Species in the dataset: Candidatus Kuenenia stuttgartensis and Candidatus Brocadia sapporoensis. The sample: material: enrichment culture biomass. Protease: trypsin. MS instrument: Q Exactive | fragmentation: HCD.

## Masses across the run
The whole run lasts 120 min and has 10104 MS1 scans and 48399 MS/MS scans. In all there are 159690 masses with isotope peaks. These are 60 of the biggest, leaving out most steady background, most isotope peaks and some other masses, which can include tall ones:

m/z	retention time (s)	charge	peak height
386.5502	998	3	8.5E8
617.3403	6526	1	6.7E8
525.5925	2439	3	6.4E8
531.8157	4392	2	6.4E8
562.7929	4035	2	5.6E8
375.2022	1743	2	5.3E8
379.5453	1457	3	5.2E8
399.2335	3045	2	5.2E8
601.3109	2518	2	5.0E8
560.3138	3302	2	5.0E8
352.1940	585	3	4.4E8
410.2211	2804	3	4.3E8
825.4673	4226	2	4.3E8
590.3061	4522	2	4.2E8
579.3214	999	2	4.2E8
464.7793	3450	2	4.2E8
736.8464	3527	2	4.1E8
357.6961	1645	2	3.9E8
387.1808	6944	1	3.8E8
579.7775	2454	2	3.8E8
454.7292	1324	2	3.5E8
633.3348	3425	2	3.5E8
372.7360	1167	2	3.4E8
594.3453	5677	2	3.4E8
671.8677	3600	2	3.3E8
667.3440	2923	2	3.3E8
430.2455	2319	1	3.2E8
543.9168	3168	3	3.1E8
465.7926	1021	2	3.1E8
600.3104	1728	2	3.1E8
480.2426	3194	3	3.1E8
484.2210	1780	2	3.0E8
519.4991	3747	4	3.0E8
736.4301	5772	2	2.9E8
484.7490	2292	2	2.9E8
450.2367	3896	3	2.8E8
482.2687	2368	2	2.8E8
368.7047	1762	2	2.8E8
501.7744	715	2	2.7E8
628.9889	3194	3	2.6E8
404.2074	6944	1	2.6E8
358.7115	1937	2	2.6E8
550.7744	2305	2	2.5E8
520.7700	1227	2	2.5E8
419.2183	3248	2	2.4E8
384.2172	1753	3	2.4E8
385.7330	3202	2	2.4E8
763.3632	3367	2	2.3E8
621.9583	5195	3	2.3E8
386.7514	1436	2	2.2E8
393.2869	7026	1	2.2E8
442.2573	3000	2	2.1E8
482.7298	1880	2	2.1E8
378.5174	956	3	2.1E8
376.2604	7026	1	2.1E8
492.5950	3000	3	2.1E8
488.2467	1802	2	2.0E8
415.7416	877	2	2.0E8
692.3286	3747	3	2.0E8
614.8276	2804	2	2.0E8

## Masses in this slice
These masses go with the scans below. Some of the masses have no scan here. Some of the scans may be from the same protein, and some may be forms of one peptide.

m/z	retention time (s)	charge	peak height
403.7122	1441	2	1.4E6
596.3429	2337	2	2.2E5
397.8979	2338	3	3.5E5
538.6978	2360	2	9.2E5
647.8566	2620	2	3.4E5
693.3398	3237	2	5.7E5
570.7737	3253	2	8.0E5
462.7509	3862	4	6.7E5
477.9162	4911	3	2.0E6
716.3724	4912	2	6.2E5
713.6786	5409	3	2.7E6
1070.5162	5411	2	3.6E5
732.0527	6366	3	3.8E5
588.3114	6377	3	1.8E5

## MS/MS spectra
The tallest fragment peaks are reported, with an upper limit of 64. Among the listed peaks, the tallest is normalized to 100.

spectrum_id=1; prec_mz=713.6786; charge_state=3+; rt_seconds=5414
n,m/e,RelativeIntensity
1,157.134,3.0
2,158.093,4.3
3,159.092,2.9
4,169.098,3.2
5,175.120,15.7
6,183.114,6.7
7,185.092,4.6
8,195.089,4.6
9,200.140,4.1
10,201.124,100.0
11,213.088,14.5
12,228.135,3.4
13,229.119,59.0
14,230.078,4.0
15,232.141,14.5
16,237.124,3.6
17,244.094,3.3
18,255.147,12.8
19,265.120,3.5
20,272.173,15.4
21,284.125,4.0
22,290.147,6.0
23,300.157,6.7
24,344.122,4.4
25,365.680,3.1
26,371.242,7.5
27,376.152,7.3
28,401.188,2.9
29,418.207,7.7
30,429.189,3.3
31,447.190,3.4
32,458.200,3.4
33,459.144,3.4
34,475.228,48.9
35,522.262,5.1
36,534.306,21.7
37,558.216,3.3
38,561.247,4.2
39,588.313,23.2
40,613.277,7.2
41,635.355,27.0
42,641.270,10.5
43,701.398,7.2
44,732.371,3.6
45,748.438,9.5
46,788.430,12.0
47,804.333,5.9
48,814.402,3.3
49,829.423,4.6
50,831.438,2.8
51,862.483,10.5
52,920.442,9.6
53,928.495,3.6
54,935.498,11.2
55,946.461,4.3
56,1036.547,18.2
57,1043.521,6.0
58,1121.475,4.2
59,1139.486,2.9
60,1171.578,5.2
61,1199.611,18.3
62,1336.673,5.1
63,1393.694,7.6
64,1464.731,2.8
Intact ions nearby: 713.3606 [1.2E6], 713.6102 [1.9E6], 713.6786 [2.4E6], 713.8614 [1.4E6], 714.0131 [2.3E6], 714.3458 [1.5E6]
Matched peaks:
175.120,y1 +R
232.141,y2 +G
418.207,y4 +GE
475.228,y5 +G
588.313,y6 +I
701.398,y7 +L
788.430,y8 +S
935.498,y9 +F
1036.547,y10 +T
1199.611,y11 +Y
1336.673,y12 +H
1393.694,y13 +G
1464.731,y14 +A
814.402,y15^2 +Y
920.442,y17^2 +PD
229.119,b2 +DL
300.157,b3 +A
158.093,y1-17
458.200,y5-17
201.124,a2
169.098,internal-AP
185.092,internal-PD-28
195.089,internal-GH
213.088,internal-PD
228.135,internal-IGG
237.124,internal-YT-28
244.094,internal-GGE
265.120,internal-YT
284.125,internal-APD
376.152,internal-PDY
429.189,internal-YAGH
447.190,internal-APDY
641.270,internal-PDYAGH
Possible peptides:
1. DLAPDYAGHYTFSLIGGEGR | favoured
2. DLAPDYAGHYTFSLLGGEGR | outside chance
Mass alone cannot separate the I and L versions.
Protein: Putative hydroxylamine oxidoreductase hao (hao, Q1Q7J1, Kuenenia stuttgartiensis)

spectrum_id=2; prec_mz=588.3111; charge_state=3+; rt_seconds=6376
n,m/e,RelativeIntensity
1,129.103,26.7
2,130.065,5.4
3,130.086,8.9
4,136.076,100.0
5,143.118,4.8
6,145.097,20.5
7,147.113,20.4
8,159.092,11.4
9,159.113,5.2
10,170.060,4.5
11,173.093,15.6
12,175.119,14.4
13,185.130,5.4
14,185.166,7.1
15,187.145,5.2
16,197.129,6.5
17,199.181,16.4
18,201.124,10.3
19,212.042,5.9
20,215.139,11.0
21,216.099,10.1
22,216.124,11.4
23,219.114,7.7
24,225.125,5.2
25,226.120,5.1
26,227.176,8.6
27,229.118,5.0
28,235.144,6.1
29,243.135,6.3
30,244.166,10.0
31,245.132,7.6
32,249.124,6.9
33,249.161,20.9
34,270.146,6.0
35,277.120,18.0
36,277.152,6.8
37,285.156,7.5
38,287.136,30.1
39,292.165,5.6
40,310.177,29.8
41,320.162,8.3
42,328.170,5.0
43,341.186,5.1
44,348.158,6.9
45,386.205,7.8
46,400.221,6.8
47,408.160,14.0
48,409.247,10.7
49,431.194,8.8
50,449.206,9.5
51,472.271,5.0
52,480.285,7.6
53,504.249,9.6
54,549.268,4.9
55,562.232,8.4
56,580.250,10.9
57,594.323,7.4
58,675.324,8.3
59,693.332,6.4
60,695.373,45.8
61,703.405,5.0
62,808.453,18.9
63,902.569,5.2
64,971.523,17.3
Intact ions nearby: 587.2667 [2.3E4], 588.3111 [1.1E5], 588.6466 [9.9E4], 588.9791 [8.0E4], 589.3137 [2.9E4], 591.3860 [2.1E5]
Matched peaks:
147.113,y1 +K
310.177,y2 +Y
409.247,y3 +V
480.285,y4 +A
594.323,y5 +N
695.373,y6 +T
808.453,y7 +I
971.523,y8 +Y
173.093,b2 +TA
320.162,b3 +F
449.206,b4 +E
580.250,b5 +M
693.332,b6 +L
129.103,y1-18
130.086,y1-17
431.194,b4-18
562.232,b5-18
675.324,b6-18
145.097,a2
292.165,a3
187.145,internal-IT-28
197.129,internal-IT-18
215.139,internal-IT
216.099,internal-TN
219.114,internal-AF
245.132,internal-ML
249.124,internal-FE-28
277.120,internal-FE
285.156,internal-NAV
287.136,internal-TNA
348.158,internal-AFE
386.205,internal-TNAV
400.221,internal-ITNA
408.160,internal-FEM
136.076,imm Y
Possible peptides:
1. TAFEMLVYITNAVYK | secure
Protein: Putative hydroxylamine oxidoreductase hao (hao, Q1Q7J1, Kuenenia stuttgartiensis)

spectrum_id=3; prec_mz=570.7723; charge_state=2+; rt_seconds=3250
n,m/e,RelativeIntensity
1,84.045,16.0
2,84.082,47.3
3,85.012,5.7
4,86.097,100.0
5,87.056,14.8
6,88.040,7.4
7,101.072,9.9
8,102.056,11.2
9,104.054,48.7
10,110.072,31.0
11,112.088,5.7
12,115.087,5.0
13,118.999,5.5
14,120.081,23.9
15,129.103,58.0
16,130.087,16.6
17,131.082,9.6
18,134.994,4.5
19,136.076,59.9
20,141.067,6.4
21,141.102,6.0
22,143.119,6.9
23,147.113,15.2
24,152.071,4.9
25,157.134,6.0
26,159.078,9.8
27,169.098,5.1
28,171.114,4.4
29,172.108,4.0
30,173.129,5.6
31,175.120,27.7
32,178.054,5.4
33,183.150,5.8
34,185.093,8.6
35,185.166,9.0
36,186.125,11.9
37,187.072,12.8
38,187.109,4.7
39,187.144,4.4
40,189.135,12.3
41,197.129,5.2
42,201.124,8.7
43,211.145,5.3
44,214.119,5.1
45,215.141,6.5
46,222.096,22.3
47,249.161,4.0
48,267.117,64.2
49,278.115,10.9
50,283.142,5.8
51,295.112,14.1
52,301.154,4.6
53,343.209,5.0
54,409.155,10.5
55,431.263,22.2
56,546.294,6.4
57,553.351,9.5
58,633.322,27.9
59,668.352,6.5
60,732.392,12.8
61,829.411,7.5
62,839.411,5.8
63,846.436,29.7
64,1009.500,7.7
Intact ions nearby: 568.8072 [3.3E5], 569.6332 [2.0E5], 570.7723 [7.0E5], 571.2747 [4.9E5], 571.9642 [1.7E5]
Matched peaks:
189.135,y1 +R[+14.0157]
431.263,y3 +IE
546.294,y4 +D
633.322,y5 +S
732.392,y6 +V
846.436,y7 +N
1009.500,y8 +Y
295.112,b2 +MY
409.155,b3 +N
172.108,y1-17
301.154,y2-17
829.411,y7-17
267.117,a2
169.098,internal-VS-18
186.125,internal-NV-28
187.109,internal-VS
214.119,internal-NV
278.115,internal-YN
84.045,imm E-18
86.097,imm L/I
87.056,imm N
88.040,imm D
102.056,imm E
104.054,imm M
136.076,imm Y
Possible peptides:
1. MYNVSDIER[+14.0157] | uncertain
2. MYNVSDIE[+14.0157]R | uncertain
The peaks do not settle the modification site.
Protein: Putative hydroxylamine oxidoreductase hao (hao, Q1Q7J1, Kuenenia stuttgartiensis)

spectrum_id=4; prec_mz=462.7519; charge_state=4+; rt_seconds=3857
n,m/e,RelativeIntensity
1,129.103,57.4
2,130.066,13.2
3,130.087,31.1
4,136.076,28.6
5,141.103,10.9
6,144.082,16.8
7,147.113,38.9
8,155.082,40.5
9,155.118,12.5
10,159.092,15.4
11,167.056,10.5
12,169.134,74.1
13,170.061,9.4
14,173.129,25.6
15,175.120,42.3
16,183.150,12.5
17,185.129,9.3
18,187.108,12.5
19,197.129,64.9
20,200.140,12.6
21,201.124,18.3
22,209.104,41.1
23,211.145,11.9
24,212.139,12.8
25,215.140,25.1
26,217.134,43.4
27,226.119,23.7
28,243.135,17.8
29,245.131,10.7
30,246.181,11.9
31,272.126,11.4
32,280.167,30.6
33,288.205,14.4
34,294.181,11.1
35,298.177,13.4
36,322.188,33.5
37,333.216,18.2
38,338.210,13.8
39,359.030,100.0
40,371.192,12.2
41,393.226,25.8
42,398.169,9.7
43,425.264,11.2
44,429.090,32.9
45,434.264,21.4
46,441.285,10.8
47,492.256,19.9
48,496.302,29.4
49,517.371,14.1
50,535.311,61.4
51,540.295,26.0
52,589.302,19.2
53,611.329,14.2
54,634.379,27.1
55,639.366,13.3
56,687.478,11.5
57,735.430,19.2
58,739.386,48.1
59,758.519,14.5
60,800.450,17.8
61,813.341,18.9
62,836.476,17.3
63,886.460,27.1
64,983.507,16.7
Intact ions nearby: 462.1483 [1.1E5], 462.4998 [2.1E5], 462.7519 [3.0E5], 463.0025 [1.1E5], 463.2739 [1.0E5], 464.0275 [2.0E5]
Matched peaks:
175.120,y1 +R
288.205,y2 +I
425.264,y3 +H
496.302,y4 +A
611.329,y5 +D
739.386,y7 +GA
886.460,y8 +F
983.507,y9 +P
492.256,y9^2
371.192,y11^3 +GA
209.104,b2 +AH
322.188,b3 +I
393.226,b4 +A
540.295,b5 +F
639.366,b6 +V
226.119,internal-PGA
Possible peptides:
1. AHIAFVPGAPFGADAHIR as its M+1 isotope | secure
Protein: Aminotransferase (aspC_2, A0A2C9CGZ2, Kuenenia stuttgartiensis)

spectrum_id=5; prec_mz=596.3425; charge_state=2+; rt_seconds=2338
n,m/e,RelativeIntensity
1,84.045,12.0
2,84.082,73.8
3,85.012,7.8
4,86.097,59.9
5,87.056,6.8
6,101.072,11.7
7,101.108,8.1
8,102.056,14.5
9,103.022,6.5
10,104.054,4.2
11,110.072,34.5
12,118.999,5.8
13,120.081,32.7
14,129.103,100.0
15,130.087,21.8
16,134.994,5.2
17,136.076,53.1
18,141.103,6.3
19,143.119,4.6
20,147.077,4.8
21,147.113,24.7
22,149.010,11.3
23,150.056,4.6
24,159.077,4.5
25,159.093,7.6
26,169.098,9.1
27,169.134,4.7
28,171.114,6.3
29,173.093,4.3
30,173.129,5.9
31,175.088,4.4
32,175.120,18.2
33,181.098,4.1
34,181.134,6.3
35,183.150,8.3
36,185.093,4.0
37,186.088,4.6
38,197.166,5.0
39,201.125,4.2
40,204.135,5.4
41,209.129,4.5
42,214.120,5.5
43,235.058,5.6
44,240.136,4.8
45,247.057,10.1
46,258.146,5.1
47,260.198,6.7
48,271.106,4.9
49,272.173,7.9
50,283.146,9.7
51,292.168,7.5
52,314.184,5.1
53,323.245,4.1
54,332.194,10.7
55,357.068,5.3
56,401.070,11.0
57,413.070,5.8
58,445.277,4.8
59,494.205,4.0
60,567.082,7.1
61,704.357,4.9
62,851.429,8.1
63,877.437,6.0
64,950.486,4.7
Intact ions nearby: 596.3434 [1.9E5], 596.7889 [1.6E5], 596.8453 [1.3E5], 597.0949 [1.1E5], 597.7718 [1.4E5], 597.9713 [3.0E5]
Matched peaks:
147.113,y1 +K
332.194,y3 +GQ
445.277,y4 +L
704.357,y7 +SGD
851.429,y8 +F
950.486,y9 +V
129.103,y1-18
130.087,y1-17
258.146,y2-17
314.184,y3-18
323.245,b3-18
101.108,a1
84.045,imm Q-17
84.082,imm K-17
86.097,imm L/I
101.072,imm Q
120.081,imm F
Possible peptides:
1. KLVFSGDLGQK | secure
Protein: Metallo-beta-lactamase family protein, RNA-specific (KsCSTR_01520, Q1PV03, Kuenenia stuttgartiensis)

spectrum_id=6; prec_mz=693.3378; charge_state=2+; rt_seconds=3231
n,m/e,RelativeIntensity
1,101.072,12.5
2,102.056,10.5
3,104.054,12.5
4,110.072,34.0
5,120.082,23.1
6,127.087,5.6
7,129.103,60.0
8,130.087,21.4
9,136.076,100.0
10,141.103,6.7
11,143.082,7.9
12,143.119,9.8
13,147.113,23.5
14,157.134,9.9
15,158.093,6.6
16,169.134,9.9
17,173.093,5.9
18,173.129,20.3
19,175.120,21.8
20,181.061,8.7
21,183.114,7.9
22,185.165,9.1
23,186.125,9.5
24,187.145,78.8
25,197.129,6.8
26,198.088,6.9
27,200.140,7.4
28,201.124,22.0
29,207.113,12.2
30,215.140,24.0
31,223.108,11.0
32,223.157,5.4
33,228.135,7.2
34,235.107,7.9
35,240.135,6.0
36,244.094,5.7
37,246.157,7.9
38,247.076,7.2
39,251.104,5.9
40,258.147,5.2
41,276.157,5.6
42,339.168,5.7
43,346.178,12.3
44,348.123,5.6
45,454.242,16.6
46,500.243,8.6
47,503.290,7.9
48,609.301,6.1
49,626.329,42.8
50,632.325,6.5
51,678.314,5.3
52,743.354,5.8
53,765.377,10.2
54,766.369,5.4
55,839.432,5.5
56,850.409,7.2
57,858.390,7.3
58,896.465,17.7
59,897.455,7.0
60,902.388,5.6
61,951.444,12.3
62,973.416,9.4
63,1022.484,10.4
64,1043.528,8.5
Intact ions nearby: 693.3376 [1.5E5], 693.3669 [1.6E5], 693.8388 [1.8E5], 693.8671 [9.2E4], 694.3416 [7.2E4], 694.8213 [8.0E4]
Matched peaks:
147.113,y1 +K
276.157,y2 +E
503.290,y4 +NI
632.325,y5 +E
850.409,y7 +SM
951.444,y8 +T
1022.484,y9 +A
201.124,b2 +IS
129.103,y1-18
130.087,y1-17
258.147,y2-18
183.114,b2-18
346.178,b3-18
173.129,a2
348.123,internal-SME
102.056,imm E
104.054,imm M
136.076,imm Y
Possible peptides:
1. ISYATSMENIEK | secure
Protein: Aminotransferase (aspC_2, A0A2C9CGZ2, Kuenenia stuttgartiensis)

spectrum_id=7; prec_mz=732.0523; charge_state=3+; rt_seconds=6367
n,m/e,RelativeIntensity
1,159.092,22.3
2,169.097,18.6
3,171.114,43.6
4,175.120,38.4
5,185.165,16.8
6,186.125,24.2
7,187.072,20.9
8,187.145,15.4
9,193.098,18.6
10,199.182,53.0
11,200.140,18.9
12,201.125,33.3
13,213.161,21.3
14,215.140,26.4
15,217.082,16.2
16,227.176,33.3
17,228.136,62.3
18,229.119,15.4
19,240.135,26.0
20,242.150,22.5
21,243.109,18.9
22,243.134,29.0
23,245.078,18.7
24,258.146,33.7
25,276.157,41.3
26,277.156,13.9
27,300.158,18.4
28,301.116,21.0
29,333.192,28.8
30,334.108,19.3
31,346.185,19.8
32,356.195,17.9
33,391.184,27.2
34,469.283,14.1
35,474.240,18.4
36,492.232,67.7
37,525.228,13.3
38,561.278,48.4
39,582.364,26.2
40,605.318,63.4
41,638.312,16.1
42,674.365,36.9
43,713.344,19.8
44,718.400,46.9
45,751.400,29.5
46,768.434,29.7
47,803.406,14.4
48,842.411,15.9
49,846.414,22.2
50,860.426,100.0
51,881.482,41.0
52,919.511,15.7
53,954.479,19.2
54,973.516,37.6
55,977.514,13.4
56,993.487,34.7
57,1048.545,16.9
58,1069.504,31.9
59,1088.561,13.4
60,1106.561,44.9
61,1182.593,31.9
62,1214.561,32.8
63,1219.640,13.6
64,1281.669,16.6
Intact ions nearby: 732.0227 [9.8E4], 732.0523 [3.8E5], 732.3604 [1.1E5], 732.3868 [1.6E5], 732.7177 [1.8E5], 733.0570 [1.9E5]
Matched peaks:
276.157,y2 +EK
391.184,y3 +D
492.232,y4 +T
605.318,y5 +I
718.400,y6 +L
1214.561,y10
227.176,b2 +LI
469.283,b4 +QN
582.364,b5 +L
768.434,b7 +GE
258.146,y2-18
751.400,b7-17
199.182,a2
300.158,internal-LGE
334.108,internal-SDM
356.195,internal-IQN
Possible peptides:
1. LIQNLGELVSDMYLITDEK | secure
Protein: Uncharacterized protein (kustc1064, Q1PX55, Kuenenia stuttgartiensis)

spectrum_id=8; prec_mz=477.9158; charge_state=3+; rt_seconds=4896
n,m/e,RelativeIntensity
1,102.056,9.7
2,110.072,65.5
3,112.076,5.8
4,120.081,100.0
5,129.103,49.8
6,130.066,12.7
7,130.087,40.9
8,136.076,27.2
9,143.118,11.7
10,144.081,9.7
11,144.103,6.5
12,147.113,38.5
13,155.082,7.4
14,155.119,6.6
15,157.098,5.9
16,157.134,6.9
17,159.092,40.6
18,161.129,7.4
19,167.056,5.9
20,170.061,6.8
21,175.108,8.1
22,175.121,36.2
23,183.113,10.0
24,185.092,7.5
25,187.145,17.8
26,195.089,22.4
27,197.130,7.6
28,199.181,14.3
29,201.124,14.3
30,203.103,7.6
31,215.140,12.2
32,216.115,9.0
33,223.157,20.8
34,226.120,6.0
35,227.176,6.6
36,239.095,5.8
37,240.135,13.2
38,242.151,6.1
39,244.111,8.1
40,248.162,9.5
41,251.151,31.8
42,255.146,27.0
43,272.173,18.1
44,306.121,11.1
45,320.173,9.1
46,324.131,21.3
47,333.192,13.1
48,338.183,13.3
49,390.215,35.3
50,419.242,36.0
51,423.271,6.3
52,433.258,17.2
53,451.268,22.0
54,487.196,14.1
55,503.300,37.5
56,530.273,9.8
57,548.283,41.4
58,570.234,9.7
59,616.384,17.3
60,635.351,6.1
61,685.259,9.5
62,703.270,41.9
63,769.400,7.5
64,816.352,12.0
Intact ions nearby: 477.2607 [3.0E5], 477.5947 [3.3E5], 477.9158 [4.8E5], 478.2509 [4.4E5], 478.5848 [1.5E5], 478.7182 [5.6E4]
Matched peaks:
147.113,y1 +K
333.192,y2 +W
390.215,y3 +G
503.300,y4 +L
616.384,y5 +L
195.089,b2 +HG
324.131,b3 +E
487.196,b4 +Y
703.270,b6 +TD
816.352,b7 +L
129.103,y1-18
130.087,y1-17
306.121,b3-18
570.234,b5-18
685.259,b6-18
102.056,imm E
110.072,imm H
136.076,imm Y
159.092,imm W
Possible peptides:
1. HGEYTDLLLGWK | secure
Protein: Putative hydroxylamine oxidoreductase hao (hao, Q1Q7J1, Kuenenia stuttgartiensis)
Likely also present: HISIFGNIEFPR/3 at m/z 477.26, with y1 175.121, b2 251.151, y2 272.173, b3 338.183, y3 419.242, b4 451.268, y4 548.283, b7 769.400

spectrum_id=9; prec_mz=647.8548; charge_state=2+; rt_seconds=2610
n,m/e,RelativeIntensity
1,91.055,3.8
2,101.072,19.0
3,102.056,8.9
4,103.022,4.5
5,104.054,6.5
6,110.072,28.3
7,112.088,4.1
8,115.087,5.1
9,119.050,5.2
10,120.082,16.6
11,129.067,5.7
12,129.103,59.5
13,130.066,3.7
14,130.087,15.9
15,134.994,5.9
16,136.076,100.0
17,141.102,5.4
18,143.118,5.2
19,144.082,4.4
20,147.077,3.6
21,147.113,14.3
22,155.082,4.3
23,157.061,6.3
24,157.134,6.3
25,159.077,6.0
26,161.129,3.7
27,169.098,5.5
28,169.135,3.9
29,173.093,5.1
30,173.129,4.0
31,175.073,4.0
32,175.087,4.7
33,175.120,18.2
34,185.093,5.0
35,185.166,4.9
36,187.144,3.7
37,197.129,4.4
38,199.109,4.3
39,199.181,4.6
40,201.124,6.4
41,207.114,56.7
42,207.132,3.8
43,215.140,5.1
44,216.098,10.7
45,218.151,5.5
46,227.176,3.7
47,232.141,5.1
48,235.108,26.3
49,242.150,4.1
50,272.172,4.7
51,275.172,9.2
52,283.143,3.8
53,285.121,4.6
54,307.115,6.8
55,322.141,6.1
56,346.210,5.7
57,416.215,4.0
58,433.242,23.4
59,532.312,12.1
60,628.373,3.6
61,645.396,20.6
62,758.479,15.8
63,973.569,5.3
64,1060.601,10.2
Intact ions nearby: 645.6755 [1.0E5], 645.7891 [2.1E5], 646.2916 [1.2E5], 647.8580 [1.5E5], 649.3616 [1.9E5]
Matched peaks:
147.113,y1 +K
218.151,y2 +A
275.172,y3 +G
346.210,y4 +A
433.242,y5 +S
532.312,y6 +V
645.396,y7 +L
758.479,y8 +I
973.569,y10 +SQ
1060.601,y11 +S
235.108,b2 +YA
322.141,b3 +S
129.103,y1-18
130.087,y1-17
201.124,y2-17
416.215,y5-17
628.373,y7-17
207.114,a2
129.067,internal-AG
147.077,internal-SS-28
157.061,internal-SS-18
159.077,internal-AS
175.073,internal-SS
199.181,internal-IL-28
216.098,internal-SQ
227.176,internal-IL
242.150,internal-QI
101.072,imm Q
136.076,imm Y
Possible peptides:
1. YASSQILVSAGAK | secure
Protein: Aminotransferase (aspC_2, A0A2C9CGZ2, Kuenenia stuttgartiensis)

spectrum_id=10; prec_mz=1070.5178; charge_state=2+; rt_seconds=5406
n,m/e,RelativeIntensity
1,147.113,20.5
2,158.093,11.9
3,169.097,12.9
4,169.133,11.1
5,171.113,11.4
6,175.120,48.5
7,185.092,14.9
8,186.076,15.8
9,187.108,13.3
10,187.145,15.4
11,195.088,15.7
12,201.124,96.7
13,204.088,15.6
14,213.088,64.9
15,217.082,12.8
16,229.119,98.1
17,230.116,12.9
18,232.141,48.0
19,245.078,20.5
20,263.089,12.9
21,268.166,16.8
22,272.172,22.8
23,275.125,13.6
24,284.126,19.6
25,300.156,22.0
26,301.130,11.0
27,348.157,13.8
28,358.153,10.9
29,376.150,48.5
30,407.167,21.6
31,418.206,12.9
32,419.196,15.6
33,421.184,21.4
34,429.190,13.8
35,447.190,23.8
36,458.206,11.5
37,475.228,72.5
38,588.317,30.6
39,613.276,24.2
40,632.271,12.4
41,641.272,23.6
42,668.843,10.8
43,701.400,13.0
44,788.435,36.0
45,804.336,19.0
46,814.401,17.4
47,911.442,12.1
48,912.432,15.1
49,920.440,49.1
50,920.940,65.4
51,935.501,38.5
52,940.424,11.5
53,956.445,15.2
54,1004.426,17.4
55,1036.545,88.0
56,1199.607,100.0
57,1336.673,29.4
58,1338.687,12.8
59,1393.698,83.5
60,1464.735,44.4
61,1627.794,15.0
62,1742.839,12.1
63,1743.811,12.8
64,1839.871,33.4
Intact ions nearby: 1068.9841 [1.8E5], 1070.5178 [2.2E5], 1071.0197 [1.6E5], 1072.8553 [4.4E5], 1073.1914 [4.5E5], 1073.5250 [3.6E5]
Matched peaks:
175.120,y1 +R
232.141,y2 +G
418.206,y4 +GE
475.228,y5 +G
588.317,y6 +I
701.400,y7 +L
788.435,y8 +S
935.501,y9 +F
1036.545,y10 +T
1199.607,y11 +Y
1336.673,y12 +H
668.843,y12^2
1393.698,y13 +G
1464.735,y14 +A
1627.794,y15 +Y
814.401,y15^2
1742.839,y16 +D
1839.871,y17 +P
920.440,y17^2
229.119,b2 +DL
300.156,b3 +A
940.424,b9
158.093,y1-17
458.206,y5-17
911.442,y17-18^2
201.124,a2
169.097,internal-AP
171.113,internal-IG
185.092,internal-PD-28
195.088,internal-GH
213.088,internal-PD
284.126,internal-APD
301.130,internal-HY
358.153,internal-GHY
376.150,internal-PDY
429.190,internal-YAGH
447.190,internal-APDY
641.272,internal-PDYAGH
920.940,y17^2+i
Possible peptides:
1. DLAPDYAGHYTFSLIGGEGR as its M+1 isotope | favoured
2. DLAPDYAGHYTFSLLGGEGR as its M+1 isotope | outside chance
Mass alone cannot separate the I and L versions.
Protein: Putative hydroxylamine oxidoreductase hao (hao, Q1Q7J1, Kuenenia stuttgartiensis)

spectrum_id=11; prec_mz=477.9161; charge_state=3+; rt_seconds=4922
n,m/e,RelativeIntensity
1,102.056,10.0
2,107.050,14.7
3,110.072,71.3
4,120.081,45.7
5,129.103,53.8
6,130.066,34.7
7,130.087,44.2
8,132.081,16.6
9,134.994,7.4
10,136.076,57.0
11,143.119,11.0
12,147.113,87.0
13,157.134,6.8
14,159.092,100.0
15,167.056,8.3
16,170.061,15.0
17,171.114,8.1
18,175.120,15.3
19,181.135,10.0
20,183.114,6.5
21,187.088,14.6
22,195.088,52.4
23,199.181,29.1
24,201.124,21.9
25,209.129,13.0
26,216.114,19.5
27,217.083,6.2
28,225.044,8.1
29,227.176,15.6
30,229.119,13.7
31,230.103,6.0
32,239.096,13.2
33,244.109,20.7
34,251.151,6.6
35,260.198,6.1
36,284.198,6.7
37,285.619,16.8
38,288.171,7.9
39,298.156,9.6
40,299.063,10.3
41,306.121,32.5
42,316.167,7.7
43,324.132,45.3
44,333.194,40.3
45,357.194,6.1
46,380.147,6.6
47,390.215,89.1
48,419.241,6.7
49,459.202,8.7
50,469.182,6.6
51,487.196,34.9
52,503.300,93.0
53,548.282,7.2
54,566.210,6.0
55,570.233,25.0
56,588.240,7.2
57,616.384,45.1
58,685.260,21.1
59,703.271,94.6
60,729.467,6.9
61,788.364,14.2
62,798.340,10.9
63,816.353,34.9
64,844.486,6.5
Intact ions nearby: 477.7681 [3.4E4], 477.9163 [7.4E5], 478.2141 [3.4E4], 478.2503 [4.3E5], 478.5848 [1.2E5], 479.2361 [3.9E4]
Same precursor as scan 8 and at about the same time. The peaks in common include scan 8's b4, b6, b7, y1, y2, y3, y4 and y5.
Matched peaks:
147.113,y1 +K
333.194,y2 +W
390.215,y3 +G
503.300,y4 +L
616.384,y5 +L
729.467,y6 +L
195.088,b2 +HG
324.132,b3 +E
487.196,b4 +Y
588.240,b5 +T
703.271,b6 +D
816.353,b7 +L
129.103,y1-18
130.087,y1-17
316.167,y2-17
306.121,b3-18
469.182,b4-18
570.233,b5-18
285.619,b5-18^2
685.260,b6-18
798.340,b7-18
459.202,a4
788.364,a7
143.119,internal-LG-28
171.114,internal-LG
199.181,internal-LL-28
201.124,internal-DL-28
216.114,internal-GW-28
217.083,internal-TD
227.176,internal-LL
229.119,internal-DL
244.109,internal-GW
284.198,internal-LLG
357.194,internal-LGW
380.147,internal-YTD
102.056,imm E
110.072,imm H
136.076,imm Y
159.092,imm W
Possible peptides:
1. HGEYTDLLLGWK | secure
Protein: Putative hydroxylamine oxidoreductase hao (hao, Q1Q7J1, Kuenenia stuttgartiensis)

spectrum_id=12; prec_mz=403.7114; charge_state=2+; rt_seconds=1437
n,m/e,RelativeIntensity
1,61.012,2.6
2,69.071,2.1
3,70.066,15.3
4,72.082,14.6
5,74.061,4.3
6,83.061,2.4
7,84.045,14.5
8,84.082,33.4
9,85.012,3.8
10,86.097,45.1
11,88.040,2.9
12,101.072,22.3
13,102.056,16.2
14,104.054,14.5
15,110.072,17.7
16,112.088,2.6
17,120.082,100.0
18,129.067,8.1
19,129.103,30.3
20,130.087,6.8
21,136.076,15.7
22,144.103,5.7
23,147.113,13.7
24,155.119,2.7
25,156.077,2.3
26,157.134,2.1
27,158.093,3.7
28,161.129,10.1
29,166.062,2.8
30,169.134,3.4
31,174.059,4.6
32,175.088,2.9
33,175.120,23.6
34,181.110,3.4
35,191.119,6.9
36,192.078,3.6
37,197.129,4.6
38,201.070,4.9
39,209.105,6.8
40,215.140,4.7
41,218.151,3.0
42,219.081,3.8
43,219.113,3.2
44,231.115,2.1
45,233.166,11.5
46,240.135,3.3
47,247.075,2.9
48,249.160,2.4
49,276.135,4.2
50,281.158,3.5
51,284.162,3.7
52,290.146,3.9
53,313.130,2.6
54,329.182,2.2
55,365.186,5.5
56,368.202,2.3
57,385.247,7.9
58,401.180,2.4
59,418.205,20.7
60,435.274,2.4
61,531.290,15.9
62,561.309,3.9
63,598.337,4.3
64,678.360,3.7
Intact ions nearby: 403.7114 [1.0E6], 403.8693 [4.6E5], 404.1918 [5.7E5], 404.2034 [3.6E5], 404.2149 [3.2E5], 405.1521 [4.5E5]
Matched peaks:
175.120,y1 +R
290.146,y2 +D
418.205,y3 +Q
531.290,y4 +L
678.360,y5 +F
129.067,b2 +GA
276.135,b3 +F
158.093,y1-17
401.180,y3-17
101.072,a2
191.119,internal-AF-28
219.113,internal-AF
84.045,imm Q-17
86.097,imm L/I
88.040,imm D
112.088,imm R-17
120.082,imm F
Possible peptides:
1. GAFLQDR | favoured
Protein: Putative hydroxylamine oxidoreductase hao (hao, Q1Q7J1, Kuenenia stuttgartiensis), if the peptide is right

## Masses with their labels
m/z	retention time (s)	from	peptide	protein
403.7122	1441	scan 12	GAFLQDR (uncertain)	hao, if the peptide is right
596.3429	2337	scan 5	KLVFSGDLGQK	Metallo-beta-lactamase family protein, RNA-specific (Q1PV03)
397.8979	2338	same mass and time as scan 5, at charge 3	KLVFSGDLGQK	Metallo-beta-lactamase family protein, RNA-specific (Q1PV03)
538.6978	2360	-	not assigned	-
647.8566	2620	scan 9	YASSQILVSAGAK	Aminotransferase (A0A2C9CGZ2)
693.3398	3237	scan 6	ISYATSMENIEK	Aminotransferase (A0A2C9CGZ2)
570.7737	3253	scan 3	MYNVSDIER[+14.0157] (site uncertain)	hao
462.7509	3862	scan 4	AHIAFVPGAPFGADAHIR as its M+1 isotope	Aminotransferase (A0A2C9CGZ2)
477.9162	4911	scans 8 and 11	HGEYTDLLLGWK	hao
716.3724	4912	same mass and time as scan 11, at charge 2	HGEYTDLLLGWK	hao
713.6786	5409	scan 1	DLAPDYAGHYTFSLIGGEGR (I or L uncertain)	hao
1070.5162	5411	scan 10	DLAPDYAGHYTFSLIGGEGR as its M+1 isotope (I or L uncertain)	hao
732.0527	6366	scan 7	LIQNLGELVSDMYLITDEK	Uncharacterized protein (Q1PX55)
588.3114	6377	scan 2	TAFEMLVYITNAVYK	hao

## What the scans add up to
- Scans 1, 2, 3, 8, 10 and 11: 4 peptides of Putative hydroxylamine oxidoreductase hao (hao, Q1Q7J1, Kuenenia stuttgartiensis). These scans cover residues 461-504 and 559-570 of its 591 residues. Scan 12 may belong here too.
- Scans 4, 6 and 9: 3 peptides of Aminotransferase (aspC_2, A0A2C9CGZ2, Kuenenia stuttgartiensis). These scans cover residues 88-100 and 351-380 of its 391 residues.